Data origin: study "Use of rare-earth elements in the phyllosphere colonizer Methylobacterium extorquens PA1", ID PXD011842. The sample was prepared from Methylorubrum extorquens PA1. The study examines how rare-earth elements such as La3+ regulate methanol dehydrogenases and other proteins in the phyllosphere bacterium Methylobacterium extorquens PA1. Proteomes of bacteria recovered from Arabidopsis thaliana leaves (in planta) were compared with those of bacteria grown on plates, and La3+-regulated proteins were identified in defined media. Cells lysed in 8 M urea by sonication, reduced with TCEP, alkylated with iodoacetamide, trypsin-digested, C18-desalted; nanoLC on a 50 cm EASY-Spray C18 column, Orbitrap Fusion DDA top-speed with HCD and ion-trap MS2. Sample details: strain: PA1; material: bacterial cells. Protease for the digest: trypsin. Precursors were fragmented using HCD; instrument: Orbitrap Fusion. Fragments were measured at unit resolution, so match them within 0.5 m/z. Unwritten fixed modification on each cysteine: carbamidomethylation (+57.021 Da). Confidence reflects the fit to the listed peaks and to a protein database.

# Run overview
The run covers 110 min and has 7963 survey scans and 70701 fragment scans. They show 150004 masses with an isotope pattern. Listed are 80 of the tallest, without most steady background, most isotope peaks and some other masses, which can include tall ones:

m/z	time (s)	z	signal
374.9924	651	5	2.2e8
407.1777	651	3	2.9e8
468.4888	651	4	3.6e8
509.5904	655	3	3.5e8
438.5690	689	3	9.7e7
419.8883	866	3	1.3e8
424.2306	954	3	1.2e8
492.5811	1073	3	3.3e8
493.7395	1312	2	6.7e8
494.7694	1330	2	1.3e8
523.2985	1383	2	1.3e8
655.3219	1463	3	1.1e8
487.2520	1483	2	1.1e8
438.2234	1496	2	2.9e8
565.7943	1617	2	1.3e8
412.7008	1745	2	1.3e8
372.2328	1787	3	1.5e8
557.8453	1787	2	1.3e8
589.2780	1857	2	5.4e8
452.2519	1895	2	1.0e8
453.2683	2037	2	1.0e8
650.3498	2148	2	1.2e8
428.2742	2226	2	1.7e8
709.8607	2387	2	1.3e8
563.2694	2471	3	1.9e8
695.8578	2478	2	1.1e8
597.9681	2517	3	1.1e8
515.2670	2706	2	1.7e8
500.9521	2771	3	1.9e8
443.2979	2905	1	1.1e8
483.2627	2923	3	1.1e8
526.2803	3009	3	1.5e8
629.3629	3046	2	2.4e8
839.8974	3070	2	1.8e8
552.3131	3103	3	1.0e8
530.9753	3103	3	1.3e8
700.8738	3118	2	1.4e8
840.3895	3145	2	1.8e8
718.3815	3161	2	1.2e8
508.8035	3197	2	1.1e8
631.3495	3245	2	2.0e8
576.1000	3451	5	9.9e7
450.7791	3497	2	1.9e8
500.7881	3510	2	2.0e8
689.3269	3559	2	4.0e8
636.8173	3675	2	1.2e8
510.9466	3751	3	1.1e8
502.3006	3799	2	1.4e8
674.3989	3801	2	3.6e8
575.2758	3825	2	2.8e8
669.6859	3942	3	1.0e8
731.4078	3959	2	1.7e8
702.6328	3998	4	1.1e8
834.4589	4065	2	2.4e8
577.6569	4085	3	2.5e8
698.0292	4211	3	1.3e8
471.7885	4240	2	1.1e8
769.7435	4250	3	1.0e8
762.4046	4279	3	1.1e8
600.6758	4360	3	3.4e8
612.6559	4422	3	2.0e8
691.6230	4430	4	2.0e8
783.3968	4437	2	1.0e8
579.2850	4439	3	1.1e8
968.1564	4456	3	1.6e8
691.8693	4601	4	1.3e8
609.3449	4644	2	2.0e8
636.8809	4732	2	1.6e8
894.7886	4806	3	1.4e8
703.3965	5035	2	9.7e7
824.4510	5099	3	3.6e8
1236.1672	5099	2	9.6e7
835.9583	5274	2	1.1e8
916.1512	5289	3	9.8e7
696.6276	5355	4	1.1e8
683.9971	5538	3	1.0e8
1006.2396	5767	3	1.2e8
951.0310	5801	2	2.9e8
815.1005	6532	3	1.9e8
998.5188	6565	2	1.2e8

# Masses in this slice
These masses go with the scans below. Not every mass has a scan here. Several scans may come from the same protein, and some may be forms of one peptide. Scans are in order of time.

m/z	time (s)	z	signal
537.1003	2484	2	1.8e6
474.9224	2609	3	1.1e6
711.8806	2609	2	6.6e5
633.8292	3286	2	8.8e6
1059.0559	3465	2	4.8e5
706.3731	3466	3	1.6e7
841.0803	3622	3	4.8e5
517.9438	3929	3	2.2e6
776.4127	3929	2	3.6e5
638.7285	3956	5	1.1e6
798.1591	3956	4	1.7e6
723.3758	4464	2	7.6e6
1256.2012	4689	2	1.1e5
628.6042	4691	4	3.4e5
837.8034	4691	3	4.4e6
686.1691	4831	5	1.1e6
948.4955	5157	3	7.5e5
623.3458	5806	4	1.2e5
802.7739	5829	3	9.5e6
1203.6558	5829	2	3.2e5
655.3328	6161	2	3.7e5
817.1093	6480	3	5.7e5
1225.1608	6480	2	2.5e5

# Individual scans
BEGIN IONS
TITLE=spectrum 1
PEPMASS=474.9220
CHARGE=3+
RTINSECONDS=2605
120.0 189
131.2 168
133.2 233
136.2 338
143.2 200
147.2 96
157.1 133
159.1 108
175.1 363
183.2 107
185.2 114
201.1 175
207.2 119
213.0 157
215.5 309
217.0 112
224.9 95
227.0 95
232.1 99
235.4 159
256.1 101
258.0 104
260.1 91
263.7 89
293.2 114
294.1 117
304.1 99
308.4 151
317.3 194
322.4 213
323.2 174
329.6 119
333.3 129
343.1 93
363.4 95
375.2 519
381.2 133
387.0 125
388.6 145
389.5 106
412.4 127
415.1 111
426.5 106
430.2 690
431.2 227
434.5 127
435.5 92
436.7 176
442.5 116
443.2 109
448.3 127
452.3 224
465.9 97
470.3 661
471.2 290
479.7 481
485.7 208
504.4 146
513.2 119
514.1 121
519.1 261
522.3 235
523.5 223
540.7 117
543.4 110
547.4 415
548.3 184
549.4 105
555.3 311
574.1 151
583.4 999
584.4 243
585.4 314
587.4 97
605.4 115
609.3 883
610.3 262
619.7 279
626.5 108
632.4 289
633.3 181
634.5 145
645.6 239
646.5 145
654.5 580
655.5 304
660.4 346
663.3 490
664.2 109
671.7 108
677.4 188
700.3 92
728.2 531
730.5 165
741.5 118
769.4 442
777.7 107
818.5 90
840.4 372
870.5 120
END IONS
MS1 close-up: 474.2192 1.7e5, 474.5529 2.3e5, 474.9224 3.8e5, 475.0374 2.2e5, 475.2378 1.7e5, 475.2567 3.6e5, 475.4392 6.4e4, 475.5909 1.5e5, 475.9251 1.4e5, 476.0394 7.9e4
Suggested sequence: RIVTIACSFAER - confident
Fragment annotation:
  120.0 immonium F
  157.1 y1-H2O
  175.1 y1
  304.1 y2
  375.2 y3
  452.3 b4-H2O
  470.3 b4
  522.3 y4
  583.4 b5
  584.4 b5 isotope
  609.3 y5
  610.3 y5 isotope
  654.5 b6
  655.5 b6 isotope
  769.4 y6
  840.4 y7

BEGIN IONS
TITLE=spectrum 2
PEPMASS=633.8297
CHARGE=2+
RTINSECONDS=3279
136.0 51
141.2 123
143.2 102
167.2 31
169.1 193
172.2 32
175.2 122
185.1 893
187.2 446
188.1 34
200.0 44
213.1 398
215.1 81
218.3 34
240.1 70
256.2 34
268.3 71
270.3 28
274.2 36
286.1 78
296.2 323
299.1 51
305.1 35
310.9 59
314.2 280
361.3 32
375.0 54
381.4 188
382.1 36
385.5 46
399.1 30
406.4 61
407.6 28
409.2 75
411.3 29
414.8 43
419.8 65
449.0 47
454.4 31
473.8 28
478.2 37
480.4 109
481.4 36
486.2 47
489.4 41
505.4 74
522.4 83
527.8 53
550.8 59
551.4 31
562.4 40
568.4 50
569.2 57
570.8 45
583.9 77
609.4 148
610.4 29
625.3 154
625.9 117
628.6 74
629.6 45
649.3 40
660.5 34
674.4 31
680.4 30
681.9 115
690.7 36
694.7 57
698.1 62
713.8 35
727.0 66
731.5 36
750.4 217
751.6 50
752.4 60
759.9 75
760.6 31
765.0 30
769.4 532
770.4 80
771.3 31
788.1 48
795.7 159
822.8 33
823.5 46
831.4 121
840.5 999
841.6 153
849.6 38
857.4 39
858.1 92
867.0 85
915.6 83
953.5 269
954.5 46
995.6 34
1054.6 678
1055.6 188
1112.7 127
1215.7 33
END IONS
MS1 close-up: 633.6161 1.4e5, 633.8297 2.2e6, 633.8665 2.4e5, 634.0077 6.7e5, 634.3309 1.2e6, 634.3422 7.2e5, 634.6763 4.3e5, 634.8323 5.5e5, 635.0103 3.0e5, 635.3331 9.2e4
Compared with scan 1, this peptide measures about 156.10 Da lighter. The peaks in common include that scan's y1, y4, y5, y6 and y7. Moved by the same mass: scan 1's b4 to 314.2 (b3 here).
Suggested sequence: IVTIACSFAER - confident
Fragment annotation:
  175.2 y1
  185.1 a2
  213.1 b2
  296.2 b3-H2O or y5-H2O++
  314.2 b3
  480.4 b5-H2O
  481.4 b5-H2O isotope
  522.4 y4
  609.4 y5
  610.4 y5 isotope
  752.4 y6-NH3
  769.4 y6
  770.4 y6 isotope
  823.5 y7-NH3
  840.5 y7
  841.6 y7 isotope
  953.5 y8
  954.5 y8 isotope
  1054.6 y9
  1055.6 y9 isotope

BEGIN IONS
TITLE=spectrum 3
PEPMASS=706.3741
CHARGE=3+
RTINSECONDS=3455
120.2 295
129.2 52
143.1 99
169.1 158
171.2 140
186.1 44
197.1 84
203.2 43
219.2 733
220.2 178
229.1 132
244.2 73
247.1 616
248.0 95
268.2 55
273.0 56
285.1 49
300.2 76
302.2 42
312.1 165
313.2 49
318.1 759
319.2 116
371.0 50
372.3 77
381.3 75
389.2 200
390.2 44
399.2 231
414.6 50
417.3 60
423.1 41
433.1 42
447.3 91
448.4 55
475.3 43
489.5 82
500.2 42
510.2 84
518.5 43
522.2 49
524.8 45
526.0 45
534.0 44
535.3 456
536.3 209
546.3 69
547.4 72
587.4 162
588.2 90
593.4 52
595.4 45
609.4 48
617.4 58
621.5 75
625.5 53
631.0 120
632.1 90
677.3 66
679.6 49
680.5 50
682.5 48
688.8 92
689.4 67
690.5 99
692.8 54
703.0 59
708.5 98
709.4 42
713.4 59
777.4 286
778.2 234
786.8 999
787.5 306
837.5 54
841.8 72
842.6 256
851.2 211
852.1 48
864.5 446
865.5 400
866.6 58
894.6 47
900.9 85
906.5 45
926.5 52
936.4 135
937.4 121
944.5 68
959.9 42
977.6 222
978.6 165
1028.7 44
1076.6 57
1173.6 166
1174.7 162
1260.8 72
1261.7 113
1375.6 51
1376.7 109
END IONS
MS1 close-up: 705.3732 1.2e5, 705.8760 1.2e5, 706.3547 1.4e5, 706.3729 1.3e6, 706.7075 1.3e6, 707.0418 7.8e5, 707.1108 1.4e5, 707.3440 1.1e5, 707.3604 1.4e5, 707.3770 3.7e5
Suggested sequence: VFAVEPVDSPVISGGQPGPHK - confident
Fragment annotation:
  120.2 immonium F
  129.2 y1-H2O
  219.2 a2
  229.1 b2-H2O
  247.1 b2
  300.2 b3-H2O
  318.1 b3
  381.3 y3
  389.2 y8++ or a4
  399.2 b4-H2O
  417.3 b4
  489.5 y10++
  535.3 y5
  536.3 y5 isotope
  546.3 b5
  587.4 y12++
  631.0 y13++
  688.8 y14++
  690.5 b14-H2O++
  777.4 y8
  786.8 y16++
  851.2 y17++
  864.5 y9
  900.9 y18++
  926.5 b9-H2O
  936.4 y19++
  944.5 b9
  977.6 y10
  978.6 y10 isotope
  1076.6 y11
  1173.6 y12
  1260.8 y13
  1375.6 y14

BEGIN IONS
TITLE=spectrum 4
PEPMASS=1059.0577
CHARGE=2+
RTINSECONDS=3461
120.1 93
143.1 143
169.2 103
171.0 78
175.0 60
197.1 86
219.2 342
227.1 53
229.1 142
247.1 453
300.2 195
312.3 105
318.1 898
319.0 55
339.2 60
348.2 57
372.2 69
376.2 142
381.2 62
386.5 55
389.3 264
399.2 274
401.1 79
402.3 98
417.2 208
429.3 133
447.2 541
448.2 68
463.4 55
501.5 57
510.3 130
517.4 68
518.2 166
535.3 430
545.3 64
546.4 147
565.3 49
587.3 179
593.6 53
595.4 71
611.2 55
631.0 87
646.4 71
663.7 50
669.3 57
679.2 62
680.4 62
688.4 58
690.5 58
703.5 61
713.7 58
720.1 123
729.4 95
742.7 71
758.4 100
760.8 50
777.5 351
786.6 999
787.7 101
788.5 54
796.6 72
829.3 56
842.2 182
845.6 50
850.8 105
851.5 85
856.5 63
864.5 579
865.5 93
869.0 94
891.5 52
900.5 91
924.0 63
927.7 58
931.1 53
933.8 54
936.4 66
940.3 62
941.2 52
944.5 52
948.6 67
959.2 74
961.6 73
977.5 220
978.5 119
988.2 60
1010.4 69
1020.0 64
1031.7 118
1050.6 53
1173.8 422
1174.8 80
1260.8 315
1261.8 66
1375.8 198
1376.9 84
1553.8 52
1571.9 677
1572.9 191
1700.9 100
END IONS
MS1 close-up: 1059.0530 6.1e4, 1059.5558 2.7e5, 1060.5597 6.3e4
The same neutral mass as scan 3, in a different charge state and at about the same time. The peaks in common include scan 3's y12, y12++, y13, y13++, y14, y14++, y16++ and y18++.
Suggested sequence: VFAVEPVDSPVISGGQPGPHK - confident
Fragment annotation:
  120.1 immonium F
  219.2 a2
  229.1 b2-H2O
  247.1 b2
  300.2 b3-H2O
  318.1 b3
  381.2 y3
  389.3 a4
  399.2 b4-H2O
  417.2 b4
  517.4 y5-H2O
  535.3 y5
  546.4 b5
  587.3 y12++
  631.0 y13++
  646.4 y6-NH3
  688.4 y14++
  703.5 y7-NH3
  777.5 y8
  786.6 y16++
  842.2 y17-H2O++
  864.5 y9
  865.5 y9 isotope
  900.5 y18++
  944.5 b9
  977.5 y10
  978.5 y10 isotope
  1173.8 y12
  1174.8 y12 isotope
  1260.8 y13
  1261.8 y13 isotope
  1375.8 y14
  1376.9 y14 isotope
  1553.8 y16-H2O
  1571.9 y16
  1572.9 y16 isotope
  1700.9 y17

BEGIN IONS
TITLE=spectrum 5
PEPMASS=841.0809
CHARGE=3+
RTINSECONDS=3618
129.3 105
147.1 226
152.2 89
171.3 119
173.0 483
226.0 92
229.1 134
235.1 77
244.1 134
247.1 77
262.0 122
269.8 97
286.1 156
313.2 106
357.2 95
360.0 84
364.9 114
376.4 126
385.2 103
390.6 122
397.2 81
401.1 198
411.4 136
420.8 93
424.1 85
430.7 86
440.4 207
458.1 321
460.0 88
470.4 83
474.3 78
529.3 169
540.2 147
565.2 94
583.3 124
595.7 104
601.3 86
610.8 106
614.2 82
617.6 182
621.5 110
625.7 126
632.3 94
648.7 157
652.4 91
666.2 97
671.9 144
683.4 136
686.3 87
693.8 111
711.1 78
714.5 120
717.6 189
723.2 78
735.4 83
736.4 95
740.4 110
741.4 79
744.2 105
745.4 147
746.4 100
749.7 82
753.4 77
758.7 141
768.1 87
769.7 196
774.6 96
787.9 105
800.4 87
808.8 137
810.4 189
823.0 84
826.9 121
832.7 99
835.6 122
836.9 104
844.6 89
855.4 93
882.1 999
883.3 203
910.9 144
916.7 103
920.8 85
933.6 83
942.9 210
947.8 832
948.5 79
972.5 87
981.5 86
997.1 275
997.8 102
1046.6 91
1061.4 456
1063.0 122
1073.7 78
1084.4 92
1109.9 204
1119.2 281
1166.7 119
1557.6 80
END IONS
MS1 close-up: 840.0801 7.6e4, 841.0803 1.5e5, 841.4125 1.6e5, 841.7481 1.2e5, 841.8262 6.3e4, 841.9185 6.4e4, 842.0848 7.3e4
Suggested sequence: (+43.01)-EIDGAVMPQQFSNPANPEIHRK - probable
Fragment annotation:
  147.1 y1
  152.2 y2++
  173.0 b1
  401.1 b3
  440.4 y3
  458.1 b4
  529.3 b5
  632.3 y11++ or y16+++
  769.7 y13++
  882.1 y15++
  947.8 y16++
  997.1 y17++
  1061.4 y9 or y19++
  1084.4 a10
  1557.6 b14

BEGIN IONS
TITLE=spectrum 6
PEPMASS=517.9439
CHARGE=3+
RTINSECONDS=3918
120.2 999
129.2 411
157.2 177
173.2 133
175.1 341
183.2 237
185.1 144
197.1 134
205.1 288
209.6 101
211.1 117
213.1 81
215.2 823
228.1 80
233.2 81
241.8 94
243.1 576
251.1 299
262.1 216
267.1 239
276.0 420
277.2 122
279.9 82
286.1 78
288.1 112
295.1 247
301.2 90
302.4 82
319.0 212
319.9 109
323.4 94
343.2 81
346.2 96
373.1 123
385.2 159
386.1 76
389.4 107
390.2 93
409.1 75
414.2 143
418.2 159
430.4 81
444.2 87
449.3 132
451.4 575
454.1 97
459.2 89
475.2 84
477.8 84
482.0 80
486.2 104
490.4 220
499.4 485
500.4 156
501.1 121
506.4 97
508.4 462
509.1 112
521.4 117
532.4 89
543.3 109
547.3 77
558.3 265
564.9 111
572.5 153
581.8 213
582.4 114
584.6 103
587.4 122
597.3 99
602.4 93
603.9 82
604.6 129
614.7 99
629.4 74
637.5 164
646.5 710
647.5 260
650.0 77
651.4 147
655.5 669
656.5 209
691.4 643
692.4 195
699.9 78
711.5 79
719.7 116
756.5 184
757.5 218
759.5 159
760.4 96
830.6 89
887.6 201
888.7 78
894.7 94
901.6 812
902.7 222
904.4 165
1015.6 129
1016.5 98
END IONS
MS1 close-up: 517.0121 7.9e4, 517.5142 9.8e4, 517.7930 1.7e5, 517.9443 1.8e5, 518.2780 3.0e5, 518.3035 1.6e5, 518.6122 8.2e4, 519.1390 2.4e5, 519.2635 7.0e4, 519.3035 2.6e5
Suggested sequence: LEFFNPISSVKDR - confident
Fragment annotation:
  120.2 immonium F
  175.1 y1
  215.2 a2
  243.1 b2
  346.2 y6++
  418.2 y3
  451.4 y8++
  508.4 y9++
  581.8 y10++
  651.4 b5
  655.5 y11++
  691.4 y6
  692.4 y6 isotope
  901.6 y8
  902.7 y8 isotope
  1015.6 y9
  1016.5 y9 isotope

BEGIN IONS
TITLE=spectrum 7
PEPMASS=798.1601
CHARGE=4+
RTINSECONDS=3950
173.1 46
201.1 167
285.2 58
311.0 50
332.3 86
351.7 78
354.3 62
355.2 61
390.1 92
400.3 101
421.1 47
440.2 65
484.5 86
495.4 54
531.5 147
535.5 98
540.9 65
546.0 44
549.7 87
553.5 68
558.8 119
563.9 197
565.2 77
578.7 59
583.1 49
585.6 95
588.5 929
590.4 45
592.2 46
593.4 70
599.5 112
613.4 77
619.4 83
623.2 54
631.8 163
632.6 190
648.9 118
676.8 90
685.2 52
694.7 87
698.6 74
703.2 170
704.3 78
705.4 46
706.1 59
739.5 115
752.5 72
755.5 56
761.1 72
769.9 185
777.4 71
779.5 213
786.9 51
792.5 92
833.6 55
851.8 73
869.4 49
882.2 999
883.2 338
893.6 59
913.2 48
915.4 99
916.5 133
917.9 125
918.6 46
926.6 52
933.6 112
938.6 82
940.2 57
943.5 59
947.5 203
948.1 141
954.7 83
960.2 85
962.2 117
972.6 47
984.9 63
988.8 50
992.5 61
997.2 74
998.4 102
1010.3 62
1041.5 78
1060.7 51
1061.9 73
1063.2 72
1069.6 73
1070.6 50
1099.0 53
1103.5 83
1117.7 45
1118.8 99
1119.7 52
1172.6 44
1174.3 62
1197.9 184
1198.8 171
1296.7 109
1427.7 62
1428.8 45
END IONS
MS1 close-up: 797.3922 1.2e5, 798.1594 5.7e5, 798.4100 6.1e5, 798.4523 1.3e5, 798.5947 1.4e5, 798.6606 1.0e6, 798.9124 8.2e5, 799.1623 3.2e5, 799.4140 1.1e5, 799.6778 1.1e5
Relative to scan 5, this peptide measures about 668.39 Da heavier. The peaks in common include that scan's y3 and y15++. Shifted by that mass: that scan's b3 to 1069.6 (b9 here).
Suggested sequence: AEELLREIDGAVMPQQFSNPANPEIHRK - confident
Fragment annotation:
  173.1 a2
  201.1 b2
  440.2 y3
  531.5 y9++
  535.5 b9++
  553.5 y4
  563.9 b10++
  588.5 y15+++ or y10++
  599.5 b11++
  631.8 y11++
  648.9 b12++
  779.5 y6
  833.6 y14++
  882.2 y15++
  893.6 y7
  938.6 y16-H2O++
  947.5 y16++ or y8-NH3
  1069.6 b9
  1070.6 b9 isotope
  1118.8 y20++
  1296.7 b12
  1427.7 b13
  1428.8 b13 isotope

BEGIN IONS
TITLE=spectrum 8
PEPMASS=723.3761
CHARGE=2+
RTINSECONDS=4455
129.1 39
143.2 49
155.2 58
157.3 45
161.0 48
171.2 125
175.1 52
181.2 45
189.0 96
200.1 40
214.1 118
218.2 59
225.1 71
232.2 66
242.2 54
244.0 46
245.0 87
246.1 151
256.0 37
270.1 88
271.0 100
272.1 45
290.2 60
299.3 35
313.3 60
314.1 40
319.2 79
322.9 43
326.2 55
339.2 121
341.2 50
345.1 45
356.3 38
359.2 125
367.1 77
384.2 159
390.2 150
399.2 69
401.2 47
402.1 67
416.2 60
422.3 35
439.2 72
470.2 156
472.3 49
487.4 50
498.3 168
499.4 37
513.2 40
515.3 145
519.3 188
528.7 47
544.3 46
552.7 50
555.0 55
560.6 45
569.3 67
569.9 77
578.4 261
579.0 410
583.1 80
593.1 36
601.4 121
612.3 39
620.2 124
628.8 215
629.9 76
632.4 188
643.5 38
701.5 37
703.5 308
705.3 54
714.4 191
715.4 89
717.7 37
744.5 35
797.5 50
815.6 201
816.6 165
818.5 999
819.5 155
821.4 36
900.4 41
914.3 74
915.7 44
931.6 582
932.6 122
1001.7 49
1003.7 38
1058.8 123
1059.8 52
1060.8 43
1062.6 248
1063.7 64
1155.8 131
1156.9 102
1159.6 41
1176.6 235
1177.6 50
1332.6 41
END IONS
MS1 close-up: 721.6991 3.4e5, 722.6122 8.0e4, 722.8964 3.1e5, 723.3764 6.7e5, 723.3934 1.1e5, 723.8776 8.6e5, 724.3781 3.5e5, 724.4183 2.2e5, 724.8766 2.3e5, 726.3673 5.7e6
Suggested sequence: IGVNMIDALEASGR - confident
Fragment annotation:
  143.2 a2
  171.2 b2
  175.1 y1
  232.2 y2
  242.2 a3
  319.2 y3
  356.3 a4
  384.2 b4
  390.2 y4
  487.4 a5
  498.3 b5-NH3
  499.4 b5-NH3 isotope
  515.3 b5
  519.3 y5
  632.4 y6
  703.5 y7
  714.4 p-H2O++
  797.5 b8-NH3
  818.5 y8
  819.5 y8 isotope
  931.6 y9
  932.6 y9 isotope
  1062.6 y10
  1063.7 y10 isotope
  1159.6 y11-NH3
  1176.6 y11
  1177.6 y11 isotope

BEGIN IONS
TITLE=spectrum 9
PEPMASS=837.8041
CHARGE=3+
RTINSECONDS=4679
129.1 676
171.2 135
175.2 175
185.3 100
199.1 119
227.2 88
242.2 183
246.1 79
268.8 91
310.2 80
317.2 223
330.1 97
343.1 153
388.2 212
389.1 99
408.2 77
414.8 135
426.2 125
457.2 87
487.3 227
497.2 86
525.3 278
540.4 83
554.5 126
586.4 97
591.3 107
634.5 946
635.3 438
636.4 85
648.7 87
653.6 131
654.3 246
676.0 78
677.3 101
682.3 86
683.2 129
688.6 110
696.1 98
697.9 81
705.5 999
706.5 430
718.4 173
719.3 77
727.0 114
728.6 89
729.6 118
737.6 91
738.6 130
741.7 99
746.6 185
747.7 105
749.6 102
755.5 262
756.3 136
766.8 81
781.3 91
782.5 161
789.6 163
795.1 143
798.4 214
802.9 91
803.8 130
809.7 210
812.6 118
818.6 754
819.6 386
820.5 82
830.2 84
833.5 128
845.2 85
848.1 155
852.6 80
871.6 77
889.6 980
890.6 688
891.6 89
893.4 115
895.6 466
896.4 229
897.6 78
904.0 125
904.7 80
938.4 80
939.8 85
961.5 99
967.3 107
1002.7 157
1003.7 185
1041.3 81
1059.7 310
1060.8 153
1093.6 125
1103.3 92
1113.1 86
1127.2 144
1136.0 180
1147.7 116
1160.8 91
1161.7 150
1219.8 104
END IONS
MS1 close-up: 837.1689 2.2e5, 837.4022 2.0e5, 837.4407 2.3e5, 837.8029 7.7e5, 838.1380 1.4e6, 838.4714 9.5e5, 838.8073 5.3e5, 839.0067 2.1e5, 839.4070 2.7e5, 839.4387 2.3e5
Suggested sequence: LKPGGTLVEPTSGNTGIALAFVAAAR - probable
Fragment annotation:
  175.2 y1
  227.2 b5++
  242.2 b2
  246.1 y2
  317.2 y3
  388.2 y4
  487.3 y5
  634.5 y6
  635.3 y6 isotope
  705.5 y7
  706.5 y7 isotope
  727.0 b15++
  755.5 b16++
  818.6 y8
  819.6 y8 isotope
  871.6 y9-H2O
  889.6 y9
  890.6 y9 isotope
  895.6 b9
  896.4 b9 isotope
  904.0 b19++
  939.8 b20++
  1002.7 y10
  1059.7 y11
  1060.8 y11 isotope
  1093.6 b11
  1160.8 y12
  1219.8 b13-H2O

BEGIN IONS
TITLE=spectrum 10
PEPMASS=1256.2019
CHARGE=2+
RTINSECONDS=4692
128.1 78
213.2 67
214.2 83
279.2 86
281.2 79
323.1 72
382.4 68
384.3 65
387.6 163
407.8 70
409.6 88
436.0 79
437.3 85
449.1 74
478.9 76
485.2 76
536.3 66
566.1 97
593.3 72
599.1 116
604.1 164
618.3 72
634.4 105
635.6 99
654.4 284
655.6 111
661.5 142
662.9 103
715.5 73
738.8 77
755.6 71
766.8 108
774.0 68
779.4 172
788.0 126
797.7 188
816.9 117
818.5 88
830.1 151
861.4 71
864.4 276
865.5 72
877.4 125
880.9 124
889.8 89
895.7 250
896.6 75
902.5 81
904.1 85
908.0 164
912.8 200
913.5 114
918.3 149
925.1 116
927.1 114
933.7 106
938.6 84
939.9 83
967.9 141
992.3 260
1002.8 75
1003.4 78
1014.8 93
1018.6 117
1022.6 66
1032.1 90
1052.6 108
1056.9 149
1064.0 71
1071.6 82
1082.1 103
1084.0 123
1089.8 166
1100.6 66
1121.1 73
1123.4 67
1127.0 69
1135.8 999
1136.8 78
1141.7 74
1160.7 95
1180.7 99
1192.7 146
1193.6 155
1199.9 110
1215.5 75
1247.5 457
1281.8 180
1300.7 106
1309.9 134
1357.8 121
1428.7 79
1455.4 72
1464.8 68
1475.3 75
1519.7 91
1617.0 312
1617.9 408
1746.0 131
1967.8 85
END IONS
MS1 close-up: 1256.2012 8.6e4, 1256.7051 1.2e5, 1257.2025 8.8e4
Same neutral mass as scan 9, at another charge and at about the same time. The peaks in common include scan 9's b9, b16++, b19++, y6, y8, y10 and y12.
Suggested sequence: LKPGGTLVEPTSGNTGIALAFVAAAR - probable
Fragment annotation:
  214.2 a2
  536.3 b6-H2O
  634.4 y6
  755.6 b16++
  766.8 b8
  818.5 y8
  877.4 b9-H2O
  895.7 b9
  896.6 b9 isotope
  904.1 b19++
  1002.8 y10
  1135.8 y24++
  1160.7 y12
  1180.7 b12
  1199.9 y25++
  1247.5 p-H2O++
  1519.7 y16
  1617.0 y17
  1746.0 y18

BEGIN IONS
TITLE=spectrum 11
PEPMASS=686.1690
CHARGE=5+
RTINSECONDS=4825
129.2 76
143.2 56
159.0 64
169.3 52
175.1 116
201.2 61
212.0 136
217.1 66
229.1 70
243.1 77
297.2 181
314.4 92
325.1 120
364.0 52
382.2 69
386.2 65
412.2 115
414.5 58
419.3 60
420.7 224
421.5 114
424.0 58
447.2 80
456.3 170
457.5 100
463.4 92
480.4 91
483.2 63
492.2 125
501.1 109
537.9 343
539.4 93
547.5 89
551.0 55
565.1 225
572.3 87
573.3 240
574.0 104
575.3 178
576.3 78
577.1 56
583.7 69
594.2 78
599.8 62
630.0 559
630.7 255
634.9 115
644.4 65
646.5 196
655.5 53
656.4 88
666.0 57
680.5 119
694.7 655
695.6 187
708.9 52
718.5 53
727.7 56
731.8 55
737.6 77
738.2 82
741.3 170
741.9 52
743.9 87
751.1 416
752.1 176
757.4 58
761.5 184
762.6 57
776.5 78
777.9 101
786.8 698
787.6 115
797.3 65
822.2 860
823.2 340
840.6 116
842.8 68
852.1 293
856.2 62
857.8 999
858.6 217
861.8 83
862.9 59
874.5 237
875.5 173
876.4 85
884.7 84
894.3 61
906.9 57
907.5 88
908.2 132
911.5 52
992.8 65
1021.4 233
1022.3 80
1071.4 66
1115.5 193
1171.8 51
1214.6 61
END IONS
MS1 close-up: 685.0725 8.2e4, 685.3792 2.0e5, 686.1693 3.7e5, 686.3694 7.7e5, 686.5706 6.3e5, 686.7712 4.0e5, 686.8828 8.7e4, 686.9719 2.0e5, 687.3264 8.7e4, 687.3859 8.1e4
Suggested sequence: DLAKFEGIPGGISTGGNVAAALELAGRPEFQGKR - confident
Fragment annotation:
  175.1 y1
  201.2 a2
  229.1 b2
  537.9 y9++
  575.3 b5
  576.3 b5 isotope
  630.0 y11++
  751.1 b16++ or y13++
  761.5 b7
  762.6 b7 isotope
  786.8 y14++
  822.2 y15++
  852.1 y26+++
  857.8 b18++ or y16++
  861.8 y7
  862.9 y7 isotope
  874.5 b8
  992.8 y19++
  1021.4 y20++
  1115.5 y22++
  1171.8 y23++

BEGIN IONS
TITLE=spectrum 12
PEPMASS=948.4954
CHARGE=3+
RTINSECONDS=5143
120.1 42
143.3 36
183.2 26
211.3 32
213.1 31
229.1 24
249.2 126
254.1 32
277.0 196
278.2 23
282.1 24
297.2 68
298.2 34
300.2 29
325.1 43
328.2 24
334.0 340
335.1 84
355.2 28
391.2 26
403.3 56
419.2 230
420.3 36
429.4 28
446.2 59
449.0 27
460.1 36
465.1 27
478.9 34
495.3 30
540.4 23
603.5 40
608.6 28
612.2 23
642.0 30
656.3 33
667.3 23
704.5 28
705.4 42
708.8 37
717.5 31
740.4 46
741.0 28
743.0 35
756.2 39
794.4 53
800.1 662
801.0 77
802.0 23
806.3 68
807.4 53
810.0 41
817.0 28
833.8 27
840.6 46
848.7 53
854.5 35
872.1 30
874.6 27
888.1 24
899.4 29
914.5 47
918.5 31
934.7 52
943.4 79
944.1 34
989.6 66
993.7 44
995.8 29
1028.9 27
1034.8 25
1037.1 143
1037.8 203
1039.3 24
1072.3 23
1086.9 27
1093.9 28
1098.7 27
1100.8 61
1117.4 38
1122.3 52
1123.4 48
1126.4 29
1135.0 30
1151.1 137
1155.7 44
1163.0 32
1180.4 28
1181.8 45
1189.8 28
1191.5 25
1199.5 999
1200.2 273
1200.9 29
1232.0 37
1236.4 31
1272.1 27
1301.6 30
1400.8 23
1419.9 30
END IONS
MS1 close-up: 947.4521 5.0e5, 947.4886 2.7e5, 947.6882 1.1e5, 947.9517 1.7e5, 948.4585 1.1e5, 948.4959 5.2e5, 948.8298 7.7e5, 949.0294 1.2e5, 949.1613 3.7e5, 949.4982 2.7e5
Suggested sequence: FEGIPGGISTGGNVAAALELAGRPEFQGK - confident
Fragment annotation:
  249.2 a2
  277.0 b2
  334.0 b3
  419.2 a4
  705.4 y6
  800.1 y25+++
  914.5 y18++
  918.5 y8
  989.6 y9
  1037.1 y21++
  1199.5 y25++

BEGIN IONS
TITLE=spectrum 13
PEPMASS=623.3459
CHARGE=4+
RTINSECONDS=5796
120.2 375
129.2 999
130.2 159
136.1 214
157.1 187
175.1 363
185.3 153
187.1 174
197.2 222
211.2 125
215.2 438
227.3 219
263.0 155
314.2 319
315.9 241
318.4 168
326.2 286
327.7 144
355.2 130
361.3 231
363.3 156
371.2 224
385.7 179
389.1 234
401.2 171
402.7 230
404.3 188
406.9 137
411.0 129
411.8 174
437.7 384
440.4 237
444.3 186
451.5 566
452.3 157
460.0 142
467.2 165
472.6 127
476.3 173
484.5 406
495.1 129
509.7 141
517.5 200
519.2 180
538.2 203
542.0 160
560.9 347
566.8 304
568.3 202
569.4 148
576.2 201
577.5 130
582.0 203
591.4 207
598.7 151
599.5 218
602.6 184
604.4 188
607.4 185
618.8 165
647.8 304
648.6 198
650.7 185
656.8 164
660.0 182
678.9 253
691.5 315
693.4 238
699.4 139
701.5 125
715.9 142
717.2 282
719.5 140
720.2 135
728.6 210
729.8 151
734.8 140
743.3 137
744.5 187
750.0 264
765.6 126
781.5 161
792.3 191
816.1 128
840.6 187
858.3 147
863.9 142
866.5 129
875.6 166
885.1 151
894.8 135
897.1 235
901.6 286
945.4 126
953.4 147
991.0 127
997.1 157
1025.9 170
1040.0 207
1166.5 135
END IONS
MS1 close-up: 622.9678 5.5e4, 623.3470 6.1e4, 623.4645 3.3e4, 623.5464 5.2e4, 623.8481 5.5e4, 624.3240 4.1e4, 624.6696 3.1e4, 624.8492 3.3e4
Compared with scan 6, the neutral mass is about 938.54 Da heavier. Shared peaks include that scan's y1, y6, y8 and y8++.
Suggested sequence: GVDAEILLKLEFFNPISSVKDR - confident
Fragment annotation:
  120.2 immonium F
  129.2 a2
  157.1 b2
  175.1 y1
  437.7 y11+++
  451.5 y8++
  517.5 y4
  560.9 y14+++
  591.4 b11++
  604.4 y5
  691.5 y6
  720.2 y12++
  840.6 y14++
  897.1 y15++
  901.6 y8

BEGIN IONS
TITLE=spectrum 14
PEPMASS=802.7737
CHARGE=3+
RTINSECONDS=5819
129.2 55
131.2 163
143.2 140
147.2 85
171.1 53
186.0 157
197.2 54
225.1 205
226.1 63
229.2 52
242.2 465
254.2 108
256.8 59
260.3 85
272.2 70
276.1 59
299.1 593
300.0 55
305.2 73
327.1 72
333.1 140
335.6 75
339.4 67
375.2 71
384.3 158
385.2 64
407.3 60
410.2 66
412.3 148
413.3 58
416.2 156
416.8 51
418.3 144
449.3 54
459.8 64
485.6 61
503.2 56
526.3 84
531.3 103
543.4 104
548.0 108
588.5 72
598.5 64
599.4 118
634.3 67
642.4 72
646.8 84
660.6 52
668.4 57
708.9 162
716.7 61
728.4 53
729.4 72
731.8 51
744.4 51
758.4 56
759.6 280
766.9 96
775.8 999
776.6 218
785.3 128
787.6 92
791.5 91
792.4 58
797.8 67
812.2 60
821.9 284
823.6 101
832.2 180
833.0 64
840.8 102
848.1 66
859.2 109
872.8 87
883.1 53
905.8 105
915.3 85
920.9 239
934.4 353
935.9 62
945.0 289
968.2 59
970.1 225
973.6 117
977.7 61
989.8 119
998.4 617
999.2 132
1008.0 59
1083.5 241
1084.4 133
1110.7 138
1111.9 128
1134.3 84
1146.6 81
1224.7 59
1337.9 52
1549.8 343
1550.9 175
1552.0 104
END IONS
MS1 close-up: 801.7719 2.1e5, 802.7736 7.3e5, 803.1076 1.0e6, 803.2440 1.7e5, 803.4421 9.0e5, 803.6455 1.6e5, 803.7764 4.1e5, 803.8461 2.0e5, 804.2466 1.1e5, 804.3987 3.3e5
Suggested sequence: IQGIGAGFIPDNLHTDILDGVLK - confident
Fragment annotation:
  129.2 y1-H2O
  147.2 y1
  225.1 b2-NH3
  242.2 b2 or y2-H2O
  260.3 y2
  299.1 b3
  384.3 a4
  412.3 b4
  413.3 b4 isotope
  416.2 y4
  526.3 b11-H2O++
  531.3 y5
  646.8 y18+++
  744.4 b8
  775.8 y14++
  832.2 y15++
  905.8 y16++
  934.4 y17++
  973.6 y9
  998.4 y19++
  1083.5 y21++
  1110.7 y10
  1337.9 y12
  1549.8 y14
  1550.9 y14 isotope

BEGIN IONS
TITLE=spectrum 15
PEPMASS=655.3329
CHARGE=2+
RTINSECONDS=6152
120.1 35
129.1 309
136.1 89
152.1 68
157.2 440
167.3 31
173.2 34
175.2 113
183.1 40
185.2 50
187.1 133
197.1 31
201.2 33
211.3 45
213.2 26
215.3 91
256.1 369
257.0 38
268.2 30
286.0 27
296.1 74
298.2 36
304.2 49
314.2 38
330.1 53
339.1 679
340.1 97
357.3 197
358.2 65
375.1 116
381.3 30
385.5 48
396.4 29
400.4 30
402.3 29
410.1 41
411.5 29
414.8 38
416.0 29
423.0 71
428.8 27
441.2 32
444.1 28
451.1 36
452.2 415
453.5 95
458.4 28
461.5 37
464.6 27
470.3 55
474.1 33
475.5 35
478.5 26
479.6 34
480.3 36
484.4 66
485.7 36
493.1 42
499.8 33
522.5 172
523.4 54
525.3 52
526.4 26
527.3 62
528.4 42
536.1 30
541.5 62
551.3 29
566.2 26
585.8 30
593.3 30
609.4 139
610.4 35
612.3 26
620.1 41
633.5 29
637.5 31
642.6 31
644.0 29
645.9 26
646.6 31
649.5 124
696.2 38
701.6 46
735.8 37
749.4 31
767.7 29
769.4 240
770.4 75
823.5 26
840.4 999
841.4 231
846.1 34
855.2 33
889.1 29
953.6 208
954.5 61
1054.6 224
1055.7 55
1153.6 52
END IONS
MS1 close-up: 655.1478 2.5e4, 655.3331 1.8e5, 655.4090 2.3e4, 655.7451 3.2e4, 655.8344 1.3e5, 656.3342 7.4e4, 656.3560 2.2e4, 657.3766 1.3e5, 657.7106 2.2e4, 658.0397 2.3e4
Against scan 2, this peptide measures about 43.01 Da heavier. The peaks in common include that scan's y1, y4, y5, y6, y7, y8 and y9. Shifted by that mass: scan 2's b2 to 256.1, b3 to 357.3.
Suggested sequence: (+43.01)-IVTIACSFAER - probable
Fragment annotation:
  120.1 immonium F
  129.1 a1
  157.2 b1
  175.2 y1
  256.1 b2
  304.2 y2
  339.1 b3-H2O
  357.3 b3
  375.1 y3
  470.3 b4
  522.5 y4
  541.5 b5
  609.4 y5
  610.4 y5 isotope
  769.4 y6
  840.4 y7
  841.4 y7 isotope
  953.6 y8
  954.5 y8 isotope
  1054.6 y9
  1055.7 y9 isotope
  1153.6 y10

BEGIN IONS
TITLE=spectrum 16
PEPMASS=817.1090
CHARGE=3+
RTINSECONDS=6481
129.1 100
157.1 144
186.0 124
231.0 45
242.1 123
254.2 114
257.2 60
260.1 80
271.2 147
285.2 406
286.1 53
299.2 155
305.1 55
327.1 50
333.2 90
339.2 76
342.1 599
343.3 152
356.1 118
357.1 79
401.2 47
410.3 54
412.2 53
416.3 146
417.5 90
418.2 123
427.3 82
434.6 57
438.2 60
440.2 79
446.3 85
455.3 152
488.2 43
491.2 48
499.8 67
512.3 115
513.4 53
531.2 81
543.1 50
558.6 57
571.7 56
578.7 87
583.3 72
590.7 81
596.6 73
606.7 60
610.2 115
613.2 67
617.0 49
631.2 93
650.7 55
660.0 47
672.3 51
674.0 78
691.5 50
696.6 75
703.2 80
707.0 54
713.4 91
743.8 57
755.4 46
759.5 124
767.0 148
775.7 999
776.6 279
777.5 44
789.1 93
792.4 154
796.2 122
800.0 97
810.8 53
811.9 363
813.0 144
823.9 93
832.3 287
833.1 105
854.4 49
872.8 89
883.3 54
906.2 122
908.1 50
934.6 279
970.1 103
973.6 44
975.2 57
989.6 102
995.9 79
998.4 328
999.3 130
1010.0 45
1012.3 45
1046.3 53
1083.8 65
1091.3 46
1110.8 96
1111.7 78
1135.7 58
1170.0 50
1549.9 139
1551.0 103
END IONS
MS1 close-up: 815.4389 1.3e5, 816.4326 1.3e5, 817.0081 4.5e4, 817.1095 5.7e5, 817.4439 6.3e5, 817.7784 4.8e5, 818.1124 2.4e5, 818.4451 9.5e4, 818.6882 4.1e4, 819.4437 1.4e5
Compared with scan 14, the neutral mass is about 43.01 Da heavier. The peaks in common include scan 14's y2, y4, y5, y9, y14, y14++, y15++ and y19++. Shifted by that mass: that scan's b3 to 342.1, b4 to 455.3.
Suggested sequence: (+43.01)-IQGIGAGFIPDNLHTDILDGVLK - probable
Fragment annotation:
  129.1 a1 or y1-H2O
  157.1 b1
  242.1 y2-H2O
  257.2 a2
  260.1 y2
  285.2 b2
  342.1 b3
  416.3 y4
  427.3 a4
  438.2 b4-NH3
  455.3 b4
  512.3 b5
  513.4 b5 isotope
  531.2 y5
  583.3 b6
  775.7 y14++
  832.3 y15++
  854.4 y8-H2O
  973.6 y9
  998.4 y19++
  1549.9 y14
  1551.0 y14 isotope

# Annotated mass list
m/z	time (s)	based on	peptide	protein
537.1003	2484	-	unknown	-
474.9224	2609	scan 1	RIVTIACSFAER	cysteine synthase (A0A1S1P688)
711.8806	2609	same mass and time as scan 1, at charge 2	RIVTIACSFAER	cysteine synthase (A0A1S1P688)
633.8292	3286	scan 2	IVTIACSFAER	cysteine synthase (A0A1S1P688)
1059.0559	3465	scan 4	VFAVEPVDSPVISGGQPGPHK	cysteine synthase (A0A1S1P688)
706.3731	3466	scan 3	VFAVEPVDSPVISGGQPGPHK	cysteine synthase (A0A1S1P688)
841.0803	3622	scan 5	(+43.01)-EIDGAVMPQQFSNPANPEIHRK	cysteine synthase (A0A1S1P688)
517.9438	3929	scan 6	LEFFNPISSVKDR	cysteine synthase (A0A1S1P688)
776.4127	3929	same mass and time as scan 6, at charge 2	LEFFNPISSVKDR	cysteine synthase (A0A1S1P688)
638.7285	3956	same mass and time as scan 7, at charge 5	AEELLREIDGAVMPQQFSNPANPEIHRK	cysteine synthase (A0A1S1P688)
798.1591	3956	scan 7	AEELLREIDGAVMPQQFSNPANPEIHRK	cysteine synthase (A0A1S1P688)
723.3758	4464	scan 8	IGVNMIDALEASGR	cysteine synthase (A0A1S1P688)
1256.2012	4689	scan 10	LKPGGTLVEPTSGNTGIALAFVAAAR	cysteine synthase (A0A1S1P688)
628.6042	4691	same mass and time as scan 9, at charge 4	LKPGGTLVEPTSGNTGIALAFVAAAR	cysteine synthase (A0A1S1P688)
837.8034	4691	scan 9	LKPGGTLVEPTSGNTGIALAFVAAAR	cysteine synthase (A0A1S1P688)
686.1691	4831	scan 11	DLAKFEGIPGGISTGGNVAAALELAGRPEFQGKR	cysteine synthase (A0A1S1P688)
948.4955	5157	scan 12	FEGIPGGISTGGNVAAALELAGRPEFQGK	cysteine synthase (A0A1S1P688)
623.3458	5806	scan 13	GVDAEILLKLEFFNPISSVKDR	cysteine synthase (A0A1S1P688)
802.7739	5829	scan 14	IQGIGAGFIPDNLHTDILDGVLK	cysteine synthase (A0A1S1P688)
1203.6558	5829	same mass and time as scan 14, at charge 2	IQGIGAGFIPDNLHTDILDGVLK	cysteine synthase (A0A1S1P688)
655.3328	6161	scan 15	(+43.01)-IVTIACSFAER	cysteine synthase (A0A1S1P688)
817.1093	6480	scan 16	(+43.01)-IQGIGAGFIPDNLHTDILDGVLK	cysteine synthase (A0A1S1P688)
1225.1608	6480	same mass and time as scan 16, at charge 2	(+43.01)-IQGIGAGFIPDNLHTDILDGVLK	cysteine synthase (A0A1S1P688)

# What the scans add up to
- Scans 1, 2, 3, 4, 5, 6, 7, 8, 9, 10, 11, 12, 13, 14, 15 and 16: 12 peptides of cysteine synthase (BK022_11395, A0A1S1P688, Methylorubrum extorquens). These scans cover residues 42-103, 146-173, 216-259 and 271-315 of its 326 residues.